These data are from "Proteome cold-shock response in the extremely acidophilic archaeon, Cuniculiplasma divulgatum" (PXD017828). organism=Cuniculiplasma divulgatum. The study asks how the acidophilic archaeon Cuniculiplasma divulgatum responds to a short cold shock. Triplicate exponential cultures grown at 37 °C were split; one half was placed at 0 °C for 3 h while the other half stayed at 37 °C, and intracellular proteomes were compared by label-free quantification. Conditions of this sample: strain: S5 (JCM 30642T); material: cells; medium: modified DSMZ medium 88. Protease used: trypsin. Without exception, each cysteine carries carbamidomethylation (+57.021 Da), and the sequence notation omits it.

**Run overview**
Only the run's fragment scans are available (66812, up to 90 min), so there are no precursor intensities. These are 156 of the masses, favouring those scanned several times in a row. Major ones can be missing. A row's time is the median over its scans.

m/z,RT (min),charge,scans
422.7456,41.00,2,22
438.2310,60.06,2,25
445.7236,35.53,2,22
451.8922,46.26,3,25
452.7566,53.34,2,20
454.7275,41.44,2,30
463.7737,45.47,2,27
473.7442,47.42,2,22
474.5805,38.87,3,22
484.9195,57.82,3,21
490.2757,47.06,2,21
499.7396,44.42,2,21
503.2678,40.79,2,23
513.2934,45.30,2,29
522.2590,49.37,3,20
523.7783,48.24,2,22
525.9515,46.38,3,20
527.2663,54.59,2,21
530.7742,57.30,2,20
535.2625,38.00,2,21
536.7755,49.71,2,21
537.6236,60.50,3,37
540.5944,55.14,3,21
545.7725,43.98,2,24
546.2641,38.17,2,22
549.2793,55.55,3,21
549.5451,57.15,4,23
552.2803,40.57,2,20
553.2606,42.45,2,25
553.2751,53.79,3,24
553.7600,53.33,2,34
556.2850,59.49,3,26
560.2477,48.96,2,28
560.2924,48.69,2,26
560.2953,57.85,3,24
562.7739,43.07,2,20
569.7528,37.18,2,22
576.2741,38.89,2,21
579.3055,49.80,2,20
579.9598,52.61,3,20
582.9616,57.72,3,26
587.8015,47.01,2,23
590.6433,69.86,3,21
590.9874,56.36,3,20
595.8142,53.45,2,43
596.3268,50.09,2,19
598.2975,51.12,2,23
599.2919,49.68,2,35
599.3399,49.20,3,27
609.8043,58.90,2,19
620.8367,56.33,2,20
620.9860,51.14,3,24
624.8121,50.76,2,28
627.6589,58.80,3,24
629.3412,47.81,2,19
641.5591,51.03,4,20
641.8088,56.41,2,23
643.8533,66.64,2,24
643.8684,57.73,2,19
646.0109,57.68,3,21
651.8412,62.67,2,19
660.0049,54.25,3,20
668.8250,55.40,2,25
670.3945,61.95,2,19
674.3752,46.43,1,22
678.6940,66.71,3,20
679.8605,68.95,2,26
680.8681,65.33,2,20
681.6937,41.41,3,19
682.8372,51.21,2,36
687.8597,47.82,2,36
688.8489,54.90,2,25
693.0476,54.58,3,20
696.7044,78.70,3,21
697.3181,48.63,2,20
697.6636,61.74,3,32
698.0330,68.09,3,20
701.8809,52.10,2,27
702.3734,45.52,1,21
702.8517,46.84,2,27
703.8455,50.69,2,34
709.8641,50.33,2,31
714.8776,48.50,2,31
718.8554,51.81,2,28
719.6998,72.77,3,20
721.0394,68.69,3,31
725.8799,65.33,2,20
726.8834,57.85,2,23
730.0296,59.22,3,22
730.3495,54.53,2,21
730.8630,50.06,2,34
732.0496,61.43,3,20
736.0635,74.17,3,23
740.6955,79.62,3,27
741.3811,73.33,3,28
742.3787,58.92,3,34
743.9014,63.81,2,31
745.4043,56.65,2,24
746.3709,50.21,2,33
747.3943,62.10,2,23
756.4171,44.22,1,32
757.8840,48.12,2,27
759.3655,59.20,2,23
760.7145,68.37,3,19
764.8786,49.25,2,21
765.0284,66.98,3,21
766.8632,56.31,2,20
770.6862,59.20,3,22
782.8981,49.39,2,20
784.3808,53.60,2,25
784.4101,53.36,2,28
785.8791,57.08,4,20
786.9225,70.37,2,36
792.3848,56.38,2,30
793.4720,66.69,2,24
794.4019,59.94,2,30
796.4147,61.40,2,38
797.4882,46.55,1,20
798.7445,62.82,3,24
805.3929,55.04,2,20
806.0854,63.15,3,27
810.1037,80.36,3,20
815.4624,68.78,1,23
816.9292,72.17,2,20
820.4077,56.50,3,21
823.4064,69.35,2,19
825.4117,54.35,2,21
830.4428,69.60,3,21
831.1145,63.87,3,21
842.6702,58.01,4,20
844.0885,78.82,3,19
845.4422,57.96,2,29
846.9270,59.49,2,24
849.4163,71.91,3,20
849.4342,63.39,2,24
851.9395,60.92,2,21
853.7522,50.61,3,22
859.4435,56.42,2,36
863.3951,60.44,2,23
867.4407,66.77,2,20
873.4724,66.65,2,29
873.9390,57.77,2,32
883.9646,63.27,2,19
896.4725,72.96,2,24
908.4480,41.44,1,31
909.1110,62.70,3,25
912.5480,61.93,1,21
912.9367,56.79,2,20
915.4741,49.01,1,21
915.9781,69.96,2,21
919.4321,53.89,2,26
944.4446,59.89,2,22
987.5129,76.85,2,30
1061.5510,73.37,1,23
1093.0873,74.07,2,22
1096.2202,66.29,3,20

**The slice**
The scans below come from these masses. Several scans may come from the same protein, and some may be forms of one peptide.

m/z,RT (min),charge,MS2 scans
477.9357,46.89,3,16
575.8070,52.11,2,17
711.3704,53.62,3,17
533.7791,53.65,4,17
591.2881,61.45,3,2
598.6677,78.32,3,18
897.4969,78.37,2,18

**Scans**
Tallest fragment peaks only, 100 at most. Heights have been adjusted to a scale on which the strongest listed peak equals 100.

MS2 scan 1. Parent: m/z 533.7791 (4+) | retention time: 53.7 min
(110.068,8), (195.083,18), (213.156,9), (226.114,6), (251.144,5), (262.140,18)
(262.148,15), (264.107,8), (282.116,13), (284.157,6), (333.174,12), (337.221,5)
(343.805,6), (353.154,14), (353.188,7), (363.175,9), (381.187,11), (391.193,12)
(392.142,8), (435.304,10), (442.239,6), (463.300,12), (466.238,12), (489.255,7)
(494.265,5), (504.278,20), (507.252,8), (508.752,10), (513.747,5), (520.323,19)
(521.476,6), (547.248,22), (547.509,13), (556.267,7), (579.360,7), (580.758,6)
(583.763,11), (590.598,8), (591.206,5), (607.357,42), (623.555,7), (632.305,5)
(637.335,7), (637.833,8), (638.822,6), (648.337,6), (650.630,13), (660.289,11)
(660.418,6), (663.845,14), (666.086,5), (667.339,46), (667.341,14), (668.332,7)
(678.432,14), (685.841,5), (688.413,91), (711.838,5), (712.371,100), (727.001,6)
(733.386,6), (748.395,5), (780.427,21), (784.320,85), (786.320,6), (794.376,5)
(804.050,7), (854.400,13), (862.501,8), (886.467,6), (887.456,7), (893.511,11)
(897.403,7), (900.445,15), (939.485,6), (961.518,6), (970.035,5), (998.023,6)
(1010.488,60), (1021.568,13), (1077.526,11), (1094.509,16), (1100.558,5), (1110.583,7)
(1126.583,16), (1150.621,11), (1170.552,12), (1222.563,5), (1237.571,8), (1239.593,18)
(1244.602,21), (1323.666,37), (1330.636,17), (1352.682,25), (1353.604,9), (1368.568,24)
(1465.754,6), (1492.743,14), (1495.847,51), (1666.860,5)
Peptide call: HGSAISSVDKEQILYLESR, 0.99
Source protein: FeS assembly protein SufD (CPM_0642, A0A1N5TRT7)
Peaks accounted for: y2 (262.148), b3-H2O (264.107), b3 (282.116), b4 (353.154), y3 (391.193), b5 (466.238), b14^3 (489.255), y4 (504.278), b11^2 (556.267), y5 (667.341), b13-NH3^2 (668.332), b14^2 (733.386), y6 (780.427), b9 (854.400), y7 (893.511), y18^2 (998.023), y8 (1021.568), b11-NH3 (1094.509), y9 (1150.621), b12-NH3 (1222.563), b12 (1239.593), b13 (1352.682), b14 (1465.754), y14 (1666.860)

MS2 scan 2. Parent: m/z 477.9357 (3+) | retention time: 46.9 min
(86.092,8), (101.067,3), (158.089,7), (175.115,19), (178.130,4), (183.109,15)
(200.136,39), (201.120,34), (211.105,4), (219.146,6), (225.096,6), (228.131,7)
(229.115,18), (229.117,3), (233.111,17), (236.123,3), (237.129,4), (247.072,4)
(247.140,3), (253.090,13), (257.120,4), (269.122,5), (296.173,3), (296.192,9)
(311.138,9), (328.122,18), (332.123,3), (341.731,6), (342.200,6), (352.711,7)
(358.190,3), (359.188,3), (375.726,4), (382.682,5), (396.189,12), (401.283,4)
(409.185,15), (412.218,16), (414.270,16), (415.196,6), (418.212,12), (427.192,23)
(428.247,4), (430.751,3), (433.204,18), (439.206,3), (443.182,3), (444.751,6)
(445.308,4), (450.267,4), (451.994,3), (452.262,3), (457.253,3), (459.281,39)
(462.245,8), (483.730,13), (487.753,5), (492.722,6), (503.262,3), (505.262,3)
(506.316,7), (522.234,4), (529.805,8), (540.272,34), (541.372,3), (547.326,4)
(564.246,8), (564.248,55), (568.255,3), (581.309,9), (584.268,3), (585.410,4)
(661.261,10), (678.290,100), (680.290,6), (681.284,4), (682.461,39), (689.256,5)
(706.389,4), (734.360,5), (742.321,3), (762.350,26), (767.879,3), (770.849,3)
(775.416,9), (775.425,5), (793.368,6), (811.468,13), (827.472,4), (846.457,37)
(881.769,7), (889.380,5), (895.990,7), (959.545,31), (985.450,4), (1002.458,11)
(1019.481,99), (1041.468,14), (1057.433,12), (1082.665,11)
Peptide call: EGYANSKPALIIR, 0.90
Source protein: FeS assembly protein SufD (CPM_0642, A0A1N5TRT7)
Peaks accounted for: b3-H2O (332.123), y6^2 (341.731), y3 (401.283), b8-H2O^2 (415.196), y9^2 (506.316), y5 (585.410), y6 (682.461), y10 (1082.665)

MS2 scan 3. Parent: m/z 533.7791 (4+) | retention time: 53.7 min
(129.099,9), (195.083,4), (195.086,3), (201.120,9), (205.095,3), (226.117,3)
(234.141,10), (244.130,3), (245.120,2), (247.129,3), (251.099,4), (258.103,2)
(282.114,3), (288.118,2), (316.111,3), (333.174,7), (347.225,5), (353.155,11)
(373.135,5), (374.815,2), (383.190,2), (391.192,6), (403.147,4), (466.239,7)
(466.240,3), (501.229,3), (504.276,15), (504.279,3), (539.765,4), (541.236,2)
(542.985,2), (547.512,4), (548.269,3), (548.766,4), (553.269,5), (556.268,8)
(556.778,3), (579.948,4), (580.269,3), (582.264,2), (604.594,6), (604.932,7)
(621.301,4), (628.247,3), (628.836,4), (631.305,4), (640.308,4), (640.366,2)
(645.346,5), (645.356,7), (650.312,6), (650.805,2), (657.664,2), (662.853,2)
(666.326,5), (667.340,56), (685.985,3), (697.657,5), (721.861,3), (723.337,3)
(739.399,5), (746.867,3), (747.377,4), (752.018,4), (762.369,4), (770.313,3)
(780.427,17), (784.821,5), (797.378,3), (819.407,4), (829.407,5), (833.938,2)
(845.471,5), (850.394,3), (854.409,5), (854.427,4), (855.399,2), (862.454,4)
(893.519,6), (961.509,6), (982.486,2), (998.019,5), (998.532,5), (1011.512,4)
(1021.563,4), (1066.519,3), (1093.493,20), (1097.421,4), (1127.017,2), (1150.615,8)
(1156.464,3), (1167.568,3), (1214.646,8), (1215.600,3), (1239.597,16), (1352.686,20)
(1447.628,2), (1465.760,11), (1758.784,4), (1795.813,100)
Same precursor as scan 1 and at about the same time. The peaks in common include scan 1's y3, y4, y5, y6, y7, y8, y9 and y18^2.
Peptide call: HGSAISSVDKEQILYLESR, 0.99
Source protein: FeS assembly protein SufD (CPM_0642, A0A1N5TRT7)
Peaks accounted for: b2 (195.086), y4-NH3^2 (244.130), y2-NH3 (245.120), b3 (282.114), b4 (353.155), y3 (391.192), b5 (466.240), int DKEQ (501.229), y4 (504.276), b6 (553.269), b11^2 (556.268), b7 (640.308), y5-NH3 (650.312), y5 (667.340), y6 (780.427), y14^2 (833.938), b9 (854.409), b16-H2O^2 (862.454), y7 (893.519), b10 (982.486), y18^2 (998.019), y8 (1021.563), y9 (1150.615), b12 (1239.597), b13 (1352.686), b14 (1465.760)

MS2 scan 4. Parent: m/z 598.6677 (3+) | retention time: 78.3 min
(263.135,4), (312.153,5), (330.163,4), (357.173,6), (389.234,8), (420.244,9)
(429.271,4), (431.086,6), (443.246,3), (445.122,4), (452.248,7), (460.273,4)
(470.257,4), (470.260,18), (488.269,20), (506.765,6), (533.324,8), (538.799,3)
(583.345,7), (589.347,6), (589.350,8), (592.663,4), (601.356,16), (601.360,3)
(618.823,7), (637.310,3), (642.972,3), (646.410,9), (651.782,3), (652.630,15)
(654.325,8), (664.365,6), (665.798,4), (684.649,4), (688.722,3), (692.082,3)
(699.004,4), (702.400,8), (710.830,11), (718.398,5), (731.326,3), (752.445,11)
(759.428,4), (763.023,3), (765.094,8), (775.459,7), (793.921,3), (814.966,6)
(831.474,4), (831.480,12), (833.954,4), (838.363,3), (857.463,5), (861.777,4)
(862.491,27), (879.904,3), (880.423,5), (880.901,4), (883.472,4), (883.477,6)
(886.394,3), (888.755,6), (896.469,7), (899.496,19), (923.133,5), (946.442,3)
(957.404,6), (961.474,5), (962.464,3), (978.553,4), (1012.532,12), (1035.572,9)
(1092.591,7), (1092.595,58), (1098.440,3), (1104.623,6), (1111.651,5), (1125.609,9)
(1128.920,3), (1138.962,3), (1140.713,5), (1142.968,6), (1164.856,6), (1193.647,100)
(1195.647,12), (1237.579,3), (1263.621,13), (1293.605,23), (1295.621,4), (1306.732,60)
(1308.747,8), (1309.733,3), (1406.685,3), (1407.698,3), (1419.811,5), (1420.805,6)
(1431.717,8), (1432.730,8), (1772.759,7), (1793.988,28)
Peptide call: TATTLITGGFIESIIEK, 0.99
Source protein: FeS assembly protein SufD (CPM_0642, A0A1N5TRT7)
Peaks accounted for: int IES-H2O (312.153), int IES (330.163), b4-H2O (357.173), y3 (389.234), int TTLI (429.271), b5-H2O (470.260), b5 (488.269), b6-H2O (583.345), y5 (589.350), p-H2O^3 (592.663), b6 (601.356), b7 (702.400), y6 (718.398), b8 (759.428), y7 (831.480), y8 (978.553), y9 (1035.572), y10 (1092.595), y11 (1193.647), y12 (1306.732), y13 (1419.811), y13 13C (1420.805), p (1793.988)

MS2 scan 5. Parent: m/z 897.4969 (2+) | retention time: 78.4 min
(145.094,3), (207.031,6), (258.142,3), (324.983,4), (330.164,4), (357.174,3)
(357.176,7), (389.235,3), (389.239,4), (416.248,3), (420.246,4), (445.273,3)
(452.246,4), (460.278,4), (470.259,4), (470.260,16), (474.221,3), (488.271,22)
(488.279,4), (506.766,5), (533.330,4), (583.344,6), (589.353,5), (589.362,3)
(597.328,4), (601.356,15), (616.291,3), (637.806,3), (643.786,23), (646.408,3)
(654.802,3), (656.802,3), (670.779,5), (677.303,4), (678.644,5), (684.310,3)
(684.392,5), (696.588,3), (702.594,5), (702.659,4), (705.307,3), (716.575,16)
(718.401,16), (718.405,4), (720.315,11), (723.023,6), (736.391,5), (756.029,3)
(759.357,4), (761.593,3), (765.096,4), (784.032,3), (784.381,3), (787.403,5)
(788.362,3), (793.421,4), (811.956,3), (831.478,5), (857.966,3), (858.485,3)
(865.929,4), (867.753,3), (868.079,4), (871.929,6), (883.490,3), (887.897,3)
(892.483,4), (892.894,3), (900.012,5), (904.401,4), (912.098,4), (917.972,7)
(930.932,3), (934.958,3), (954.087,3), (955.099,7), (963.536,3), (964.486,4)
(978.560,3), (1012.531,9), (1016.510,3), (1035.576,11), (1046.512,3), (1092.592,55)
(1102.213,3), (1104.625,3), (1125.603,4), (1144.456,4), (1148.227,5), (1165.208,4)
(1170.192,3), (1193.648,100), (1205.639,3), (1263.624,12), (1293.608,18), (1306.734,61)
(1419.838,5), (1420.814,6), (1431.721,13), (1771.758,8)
The same neutral mass as scan 4, in a different charge state and at about the same time. Shared peaks include that scan's y5, y6, y7, y8, y9, y10, y11 and y12.
Peptide call: TATTLITGGFIESIIEK, 0.99
Source protein: FeS assembly protein SufD (CPM_0642, A0A1N5TRT7)
Peaks accounted for: y2-H2O (258.142), int IES (330.164), b4-H2O (357.176), y3 (389.239), a5 (460.278), b5-H2O (470.260), b5 (488.271), b6-H2O (583.344), y5 (589.353), y11^2 (597.328), b6 (601.356), b7-H2O (684.392), y6 (718.401), y7 (831.478), y8 (978.560), y9 (1035.576), y10 (1092.592), y11 (1193.648), b12 (1205.639), y12 (1306.734)

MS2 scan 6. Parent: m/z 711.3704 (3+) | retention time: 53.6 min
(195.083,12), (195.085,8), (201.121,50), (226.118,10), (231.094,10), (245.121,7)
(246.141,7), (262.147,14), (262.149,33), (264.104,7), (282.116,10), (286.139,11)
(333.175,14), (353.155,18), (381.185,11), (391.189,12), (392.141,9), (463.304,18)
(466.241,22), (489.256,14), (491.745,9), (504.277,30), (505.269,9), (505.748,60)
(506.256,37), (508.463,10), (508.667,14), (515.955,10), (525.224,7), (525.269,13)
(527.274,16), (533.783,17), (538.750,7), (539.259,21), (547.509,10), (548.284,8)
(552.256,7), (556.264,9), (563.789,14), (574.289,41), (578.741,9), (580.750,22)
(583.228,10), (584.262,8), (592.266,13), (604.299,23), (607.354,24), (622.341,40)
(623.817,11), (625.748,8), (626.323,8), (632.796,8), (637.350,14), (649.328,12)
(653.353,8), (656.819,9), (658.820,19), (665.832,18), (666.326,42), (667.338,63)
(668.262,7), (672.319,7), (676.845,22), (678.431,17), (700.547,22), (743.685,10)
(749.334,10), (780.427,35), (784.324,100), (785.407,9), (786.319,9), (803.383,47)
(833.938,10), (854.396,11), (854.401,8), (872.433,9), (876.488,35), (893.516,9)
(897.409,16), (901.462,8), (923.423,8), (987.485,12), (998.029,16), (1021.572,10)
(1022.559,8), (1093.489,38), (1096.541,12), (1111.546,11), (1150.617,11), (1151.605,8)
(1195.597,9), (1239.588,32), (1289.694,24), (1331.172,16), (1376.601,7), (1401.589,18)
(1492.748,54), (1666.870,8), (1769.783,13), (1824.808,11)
Same neutral mass as scan 1, at another charge and at about the same time. Shared peaks include that scan's y4, y5, y6, y7, y8, y9, y14 and y18^2.
Peptide call: HGSAISSVDKEQILYLESR, 0.99
Source protein: FeS assembly protein SufD (CPM_0642, A0A1N5TRT7)
Peaks accounted for: b2 (195.085), y2-NH3 (245.121), y2 (262.149), b3-H2O (264.104), b3 (282.116), b4 (353.155), y3 (391.189), b5 (466.241), b10^2 (491.745), y4 (504.277), b11^2 (556.264), y5-H2O (649.328), y5 (667.338), b13^2 (676.845), y6 (780.427), y14^2 (833.938), b9 (854.401), y7-NH3 (876.488), y7 (893.516), y18^2 (998.029), y8 (1021.572), b11 (1111.546), y9 (1150.617), b12 (1239.588), y14 (1666.870)

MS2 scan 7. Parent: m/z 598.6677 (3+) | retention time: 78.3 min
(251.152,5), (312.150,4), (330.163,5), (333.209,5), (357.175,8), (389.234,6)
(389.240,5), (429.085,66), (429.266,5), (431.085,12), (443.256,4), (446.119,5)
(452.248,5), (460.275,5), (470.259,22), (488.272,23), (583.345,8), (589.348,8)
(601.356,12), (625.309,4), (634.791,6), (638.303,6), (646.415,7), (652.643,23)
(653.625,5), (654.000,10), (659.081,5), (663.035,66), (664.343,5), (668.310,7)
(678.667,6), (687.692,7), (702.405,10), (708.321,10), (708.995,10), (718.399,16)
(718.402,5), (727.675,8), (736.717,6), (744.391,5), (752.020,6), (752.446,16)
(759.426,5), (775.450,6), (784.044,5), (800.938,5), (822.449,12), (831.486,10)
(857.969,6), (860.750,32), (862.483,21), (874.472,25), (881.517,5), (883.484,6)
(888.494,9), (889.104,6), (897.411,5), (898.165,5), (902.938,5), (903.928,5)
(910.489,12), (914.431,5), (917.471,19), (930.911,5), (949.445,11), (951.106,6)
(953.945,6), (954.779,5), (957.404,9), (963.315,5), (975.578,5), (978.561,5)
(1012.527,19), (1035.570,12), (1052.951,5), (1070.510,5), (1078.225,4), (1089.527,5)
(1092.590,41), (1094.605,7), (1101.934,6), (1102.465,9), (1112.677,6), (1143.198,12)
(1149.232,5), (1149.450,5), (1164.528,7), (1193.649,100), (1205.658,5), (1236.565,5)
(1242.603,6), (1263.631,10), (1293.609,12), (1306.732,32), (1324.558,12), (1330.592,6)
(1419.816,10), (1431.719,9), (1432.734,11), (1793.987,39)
Same precursor as scan 4 and at about the same time. Recurring here: that scan's y6, y7, y8, y9, y10, y11, y12 and y13.
Peptide call: TATTLITGGFIESIIEK, 0.99
Source protein: FeS assembly protein SufD (CPM_0642, A0A1N5TRT7)
Peaks accounted for: b4-H2O (357.175), y3 (389.240), a5 (460.275), b5-H2O (470.259), b5 (488.272), b6-H2O (583.345), y5 (589.348), b6 (601.356), b7 (702.405), y6 (718.399), b8 (759.426), y7 (831.486), y8 (978.561), y9 (1035.570), y10 (1092.590), y11 (1193.649), b12 (1205.658), y12 (1306.732), y13 (1419.816), p (1793.987)

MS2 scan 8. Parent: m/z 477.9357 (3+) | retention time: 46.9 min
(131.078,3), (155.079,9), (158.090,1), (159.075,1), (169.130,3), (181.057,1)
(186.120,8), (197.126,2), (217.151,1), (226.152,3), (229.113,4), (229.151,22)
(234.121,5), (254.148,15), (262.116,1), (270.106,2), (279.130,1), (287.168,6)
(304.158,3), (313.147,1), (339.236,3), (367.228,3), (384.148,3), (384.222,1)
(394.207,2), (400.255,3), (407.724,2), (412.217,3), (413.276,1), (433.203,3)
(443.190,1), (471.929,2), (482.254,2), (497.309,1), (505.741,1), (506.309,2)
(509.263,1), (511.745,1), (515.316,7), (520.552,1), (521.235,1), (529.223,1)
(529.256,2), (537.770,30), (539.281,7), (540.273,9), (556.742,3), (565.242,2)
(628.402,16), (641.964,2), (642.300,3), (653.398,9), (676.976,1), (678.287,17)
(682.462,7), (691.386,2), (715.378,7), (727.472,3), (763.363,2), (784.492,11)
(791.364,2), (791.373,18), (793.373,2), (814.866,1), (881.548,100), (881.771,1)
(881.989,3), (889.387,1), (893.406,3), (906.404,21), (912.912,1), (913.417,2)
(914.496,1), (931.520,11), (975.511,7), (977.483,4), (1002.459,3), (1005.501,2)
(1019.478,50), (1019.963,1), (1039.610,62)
Peptide call: EGYANSKPALIIR, 0.60
Source protein: FeS assembly protein SufD (CPM_0642, A0A1N5TRT7), if the peptide is right
Peaks accounted for: y1-NH3 (158.090), a2 (159.075), p-H2O^3 (471.929), y9-H2O^2 (497.309), y9^2 (506.309), y6 (682.462)

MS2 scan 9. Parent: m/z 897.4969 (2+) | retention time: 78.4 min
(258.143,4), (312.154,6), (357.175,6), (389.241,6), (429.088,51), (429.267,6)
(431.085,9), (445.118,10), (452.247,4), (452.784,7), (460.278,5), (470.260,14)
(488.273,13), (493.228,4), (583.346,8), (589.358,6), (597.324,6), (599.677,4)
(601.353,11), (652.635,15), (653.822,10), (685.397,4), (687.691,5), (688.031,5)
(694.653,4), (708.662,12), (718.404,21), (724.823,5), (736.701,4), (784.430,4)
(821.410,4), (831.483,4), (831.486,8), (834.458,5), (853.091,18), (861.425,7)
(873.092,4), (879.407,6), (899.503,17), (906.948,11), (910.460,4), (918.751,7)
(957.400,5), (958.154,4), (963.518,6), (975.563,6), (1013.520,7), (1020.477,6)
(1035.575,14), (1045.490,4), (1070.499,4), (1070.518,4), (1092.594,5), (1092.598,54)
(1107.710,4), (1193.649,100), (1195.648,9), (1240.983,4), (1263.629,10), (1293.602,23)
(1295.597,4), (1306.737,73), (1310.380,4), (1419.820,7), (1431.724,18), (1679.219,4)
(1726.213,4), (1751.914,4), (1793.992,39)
The same precursor as scan 5 and at about the same time. Recurring here: that scan's y5, y6, y7, y9, y10, y11, y11^2 and y12.
Peptide call: TATTLITGGFIESIIEK, 0.99
Source protein: FeS assembly protein SufD (CPM_0642, A0A1N5TRT7)
Peaks accounted for: y2-H2O (258.143), b4-H2O (357.175), y3 (389.241), a5 (460.278), b5-H2O (470.260), b5 (488.273), b6-H2O (583.346), y5 (589.358), y11^2 (597.324), b6 (601.353), y6 (718.404), y7 (831.483), b10 (963.518), y9 (1035.575), y10 (1092.594), y11 (1193.649), y12 (1306.737), y13 (1419.820), p (1793.992)

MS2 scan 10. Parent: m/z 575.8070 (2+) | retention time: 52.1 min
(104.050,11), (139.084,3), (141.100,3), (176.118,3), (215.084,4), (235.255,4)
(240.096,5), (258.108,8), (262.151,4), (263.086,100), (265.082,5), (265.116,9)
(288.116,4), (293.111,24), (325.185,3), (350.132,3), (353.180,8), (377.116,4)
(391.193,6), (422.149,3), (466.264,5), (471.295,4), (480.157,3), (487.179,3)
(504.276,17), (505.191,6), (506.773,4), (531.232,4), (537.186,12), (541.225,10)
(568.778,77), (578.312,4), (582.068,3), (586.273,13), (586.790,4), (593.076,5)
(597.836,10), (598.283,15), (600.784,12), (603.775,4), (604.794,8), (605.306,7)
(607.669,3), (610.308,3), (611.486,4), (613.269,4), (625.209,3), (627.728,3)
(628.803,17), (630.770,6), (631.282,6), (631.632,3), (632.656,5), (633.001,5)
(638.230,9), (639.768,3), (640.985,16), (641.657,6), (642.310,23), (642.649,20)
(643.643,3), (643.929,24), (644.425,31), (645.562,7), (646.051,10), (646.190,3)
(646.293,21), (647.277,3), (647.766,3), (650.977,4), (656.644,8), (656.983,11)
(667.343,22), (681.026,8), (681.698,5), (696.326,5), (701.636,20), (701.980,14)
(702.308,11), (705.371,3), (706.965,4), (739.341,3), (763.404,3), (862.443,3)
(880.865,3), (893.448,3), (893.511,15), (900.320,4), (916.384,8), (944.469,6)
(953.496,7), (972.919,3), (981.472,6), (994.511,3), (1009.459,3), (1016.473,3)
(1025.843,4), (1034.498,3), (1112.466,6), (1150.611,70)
Against scan 1, the neutral mass is about 981.49 Da lighter. Shared peaks include scan 1's y2, y3, y4, y5 and y7. Shifted by that mass: that scan's b12 to 258.108 (b2 here).
Peptide call: EQILYLESR, 0.90
Source protein: FeS assembly protein SufD (CPM_0642, A0A1N5TRT7)
Peaks accounted for: b2-H2O (240.096), b2 (258.108), y2 (262.151), b3-H2O (353.180), y3 (391.193), b4-H2O (466.264), y4 (504.276), y5 (667.343), y6-NH3 (763.404), y7 (893.511), p (1150.611)

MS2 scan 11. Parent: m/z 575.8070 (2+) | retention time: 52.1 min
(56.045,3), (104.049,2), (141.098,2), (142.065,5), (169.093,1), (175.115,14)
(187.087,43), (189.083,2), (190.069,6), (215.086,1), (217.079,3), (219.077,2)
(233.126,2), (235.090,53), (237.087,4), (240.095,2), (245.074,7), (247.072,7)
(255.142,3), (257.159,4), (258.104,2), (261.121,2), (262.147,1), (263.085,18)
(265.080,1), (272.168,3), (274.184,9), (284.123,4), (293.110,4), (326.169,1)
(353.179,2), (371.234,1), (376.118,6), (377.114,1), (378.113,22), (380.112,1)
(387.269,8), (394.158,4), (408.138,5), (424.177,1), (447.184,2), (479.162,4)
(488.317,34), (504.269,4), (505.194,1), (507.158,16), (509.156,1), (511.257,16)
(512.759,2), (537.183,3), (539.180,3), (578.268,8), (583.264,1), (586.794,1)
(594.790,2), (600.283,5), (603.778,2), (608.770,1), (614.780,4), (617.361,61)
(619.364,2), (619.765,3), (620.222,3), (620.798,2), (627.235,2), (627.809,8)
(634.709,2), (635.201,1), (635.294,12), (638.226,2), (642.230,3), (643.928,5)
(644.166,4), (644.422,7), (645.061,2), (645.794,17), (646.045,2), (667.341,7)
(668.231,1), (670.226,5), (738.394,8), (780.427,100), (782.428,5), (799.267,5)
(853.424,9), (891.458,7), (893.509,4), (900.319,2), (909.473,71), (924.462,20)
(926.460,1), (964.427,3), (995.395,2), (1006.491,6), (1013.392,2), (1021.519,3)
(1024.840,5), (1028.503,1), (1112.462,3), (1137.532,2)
The same precursor as scan 10 and at about the same time. Shared peaks include that scan's b2, y2, y4, y5 and y7.
Peptide call: EQILYLESR, 0.98
Source protein: FeS assembly protein SufD (CPM_0642, A0A1N5TRT7)
Peaks accounted for: y1 (175.115), b2-H2O (240.095), b2 (258.104), y2 (262.147), b3-H2O (353.179), y4 (504.269), y5 (667.341), y6 (780.427), y7 (893.509)

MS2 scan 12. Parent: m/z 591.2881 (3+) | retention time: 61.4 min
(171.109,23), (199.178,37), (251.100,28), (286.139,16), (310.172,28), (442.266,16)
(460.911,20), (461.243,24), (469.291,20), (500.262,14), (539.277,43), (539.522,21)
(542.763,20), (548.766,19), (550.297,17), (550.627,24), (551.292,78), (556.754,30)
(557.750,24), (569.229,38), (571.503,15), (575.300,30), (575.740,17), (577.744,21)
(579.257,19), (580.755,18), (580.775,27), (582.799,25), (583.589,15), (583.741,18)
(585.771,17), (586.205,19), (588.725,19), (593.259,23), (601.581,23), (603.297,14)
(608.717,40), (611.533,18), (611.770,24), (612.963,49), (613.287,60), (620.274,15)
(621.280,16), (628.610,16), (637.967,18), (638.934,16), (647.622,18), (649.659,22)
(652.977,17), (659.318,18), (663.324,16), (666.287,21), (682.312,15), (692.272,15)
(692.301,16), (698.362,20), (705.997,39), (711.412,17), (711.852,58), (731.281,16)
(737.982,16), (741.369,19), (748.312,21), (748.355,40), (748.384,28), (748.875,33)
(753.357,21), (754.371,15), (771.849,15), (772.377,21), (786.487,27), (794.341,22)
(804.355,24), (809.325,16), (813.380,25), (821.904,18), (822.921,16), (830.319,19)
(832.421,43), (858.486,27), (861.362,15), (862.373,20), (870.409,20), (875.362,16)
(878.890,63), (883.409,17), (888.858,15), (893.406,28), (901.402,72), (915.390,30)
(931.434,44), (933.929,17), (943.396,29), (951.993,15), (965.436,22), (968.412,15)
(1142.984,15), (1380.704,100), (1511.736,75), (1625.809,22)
Peptide call: EFDPDREDVFLVYK, 0.90
Source protein: ACT domain containing protein (CSP5_1997, A0A1N5WU83)
Peaks accounted for: y2 (310.172), y11^3 (460.911), y11^3 13C (461.243), b5-H2O (586.205), b11^2 (682.312), y12^2 (748.384), b13^2 (813.380), y13^2 (821.904), y11 (1380.704), y13-NH3 (1625.809)

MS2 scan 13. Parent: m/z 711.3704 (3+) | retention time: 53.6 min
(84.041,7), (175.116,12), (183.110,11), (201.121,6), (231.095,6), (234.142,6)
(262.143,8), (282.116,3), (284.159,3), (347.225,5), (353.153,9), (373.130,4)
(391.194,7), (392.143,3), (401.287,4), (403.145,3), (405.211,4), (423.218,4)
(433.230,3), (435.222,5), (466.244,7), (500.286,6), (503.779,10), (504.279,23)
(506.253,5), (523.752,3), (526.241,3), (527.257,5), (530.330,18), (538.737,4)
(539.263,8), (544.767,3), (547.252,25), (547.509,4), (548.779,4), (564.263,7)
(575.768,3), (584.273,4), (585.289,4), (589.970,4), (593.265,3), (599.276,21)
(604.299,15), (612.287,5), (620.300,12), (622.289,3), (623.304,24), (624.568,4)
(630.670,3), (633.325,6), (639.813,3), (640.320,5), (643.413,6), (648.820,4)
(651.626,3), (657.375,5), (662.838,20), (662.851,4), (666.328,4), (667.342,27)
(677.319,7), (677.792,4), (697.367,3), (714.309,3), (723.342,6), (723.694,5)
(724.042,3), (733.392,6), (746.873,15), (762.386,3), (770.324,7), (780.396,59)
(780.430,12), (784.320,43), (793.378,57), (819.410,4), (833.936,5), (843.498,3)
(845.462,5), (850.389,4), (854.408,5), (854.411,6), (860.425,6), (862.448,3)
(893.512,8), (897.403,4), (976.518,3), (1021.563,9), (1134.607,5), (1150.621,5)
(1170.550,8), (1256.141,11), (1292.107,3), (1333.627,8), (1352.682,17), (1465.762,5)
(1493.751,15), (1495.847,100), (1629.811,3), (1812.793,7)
The same precursor as scan 6 and at about the same time. The peaks in common include scan 6's y3, y4, y5, y6, y7, y8, y9 and y14^2.
Peptide call: HGSAISSVDKEQILYLESR, 0.99
Source protein: FeS assembly protein SufD (CPM_0642, A0A1N5TRT7)
Peaks accounted for: y1 (175.116), b3 (282.116), b4 (353.153), y3 (391.194), b5 (466.244), y4 (504.279), b12^2 (620.300), b7-H2O (622.289), y5 (667.342), y11^2 (697.367), b14^2 (733.392), y6 (780.430), y14^2 (833.936), b9 (854.408), b16-H2O^2 (862.448), y7 (893.512), y8 (1021.563), y9 (1150.621), b13 (1352.682), b14 (1465.762)

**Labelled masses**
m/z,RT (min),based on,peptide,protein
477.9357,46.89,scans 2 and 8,EGYANSKPALIIR,FeS assembly protein SufD (A0A1N5TRT7)
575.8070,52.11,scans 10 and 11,EQILYLESR,FeS assembly protein SufD (A0A1N5TRT7)
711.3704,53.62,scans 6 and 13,HGSAISSVDKEQILYLESR,FeS assembly protein SufD (A0A1N5TRT7)
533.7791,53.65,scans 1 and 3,HGSAISSVDKEQILYLESR,FeS assembly protein SufD (A0A1N5TRT7)
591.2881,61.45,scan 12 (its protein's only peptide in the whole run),EFDPDREDVFLVYK,ACT domain containing protein (A0A1N5WU83) (rests on one peptide)
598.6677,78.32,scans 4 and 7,TATTLITGGFIESIIEK,FeS assembly protein SufD (A0A1N5TRT7)
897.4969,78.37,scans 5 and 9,TATTLITGGFIESIIEK,FeS assembly protein SufD (A0A1N5TRT7)

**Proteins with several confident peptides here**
- Scans 1, 2, 3, 4, 5, 6, 7, 9, 10, 11 and 13: 4 peptides of FeS assembly protein SufD (CPM_0642, A0A1N5TRT7). These scans cover residues 324-336, 344-362 and 368-384 of its 403 residues. Scan 8 may belong here too.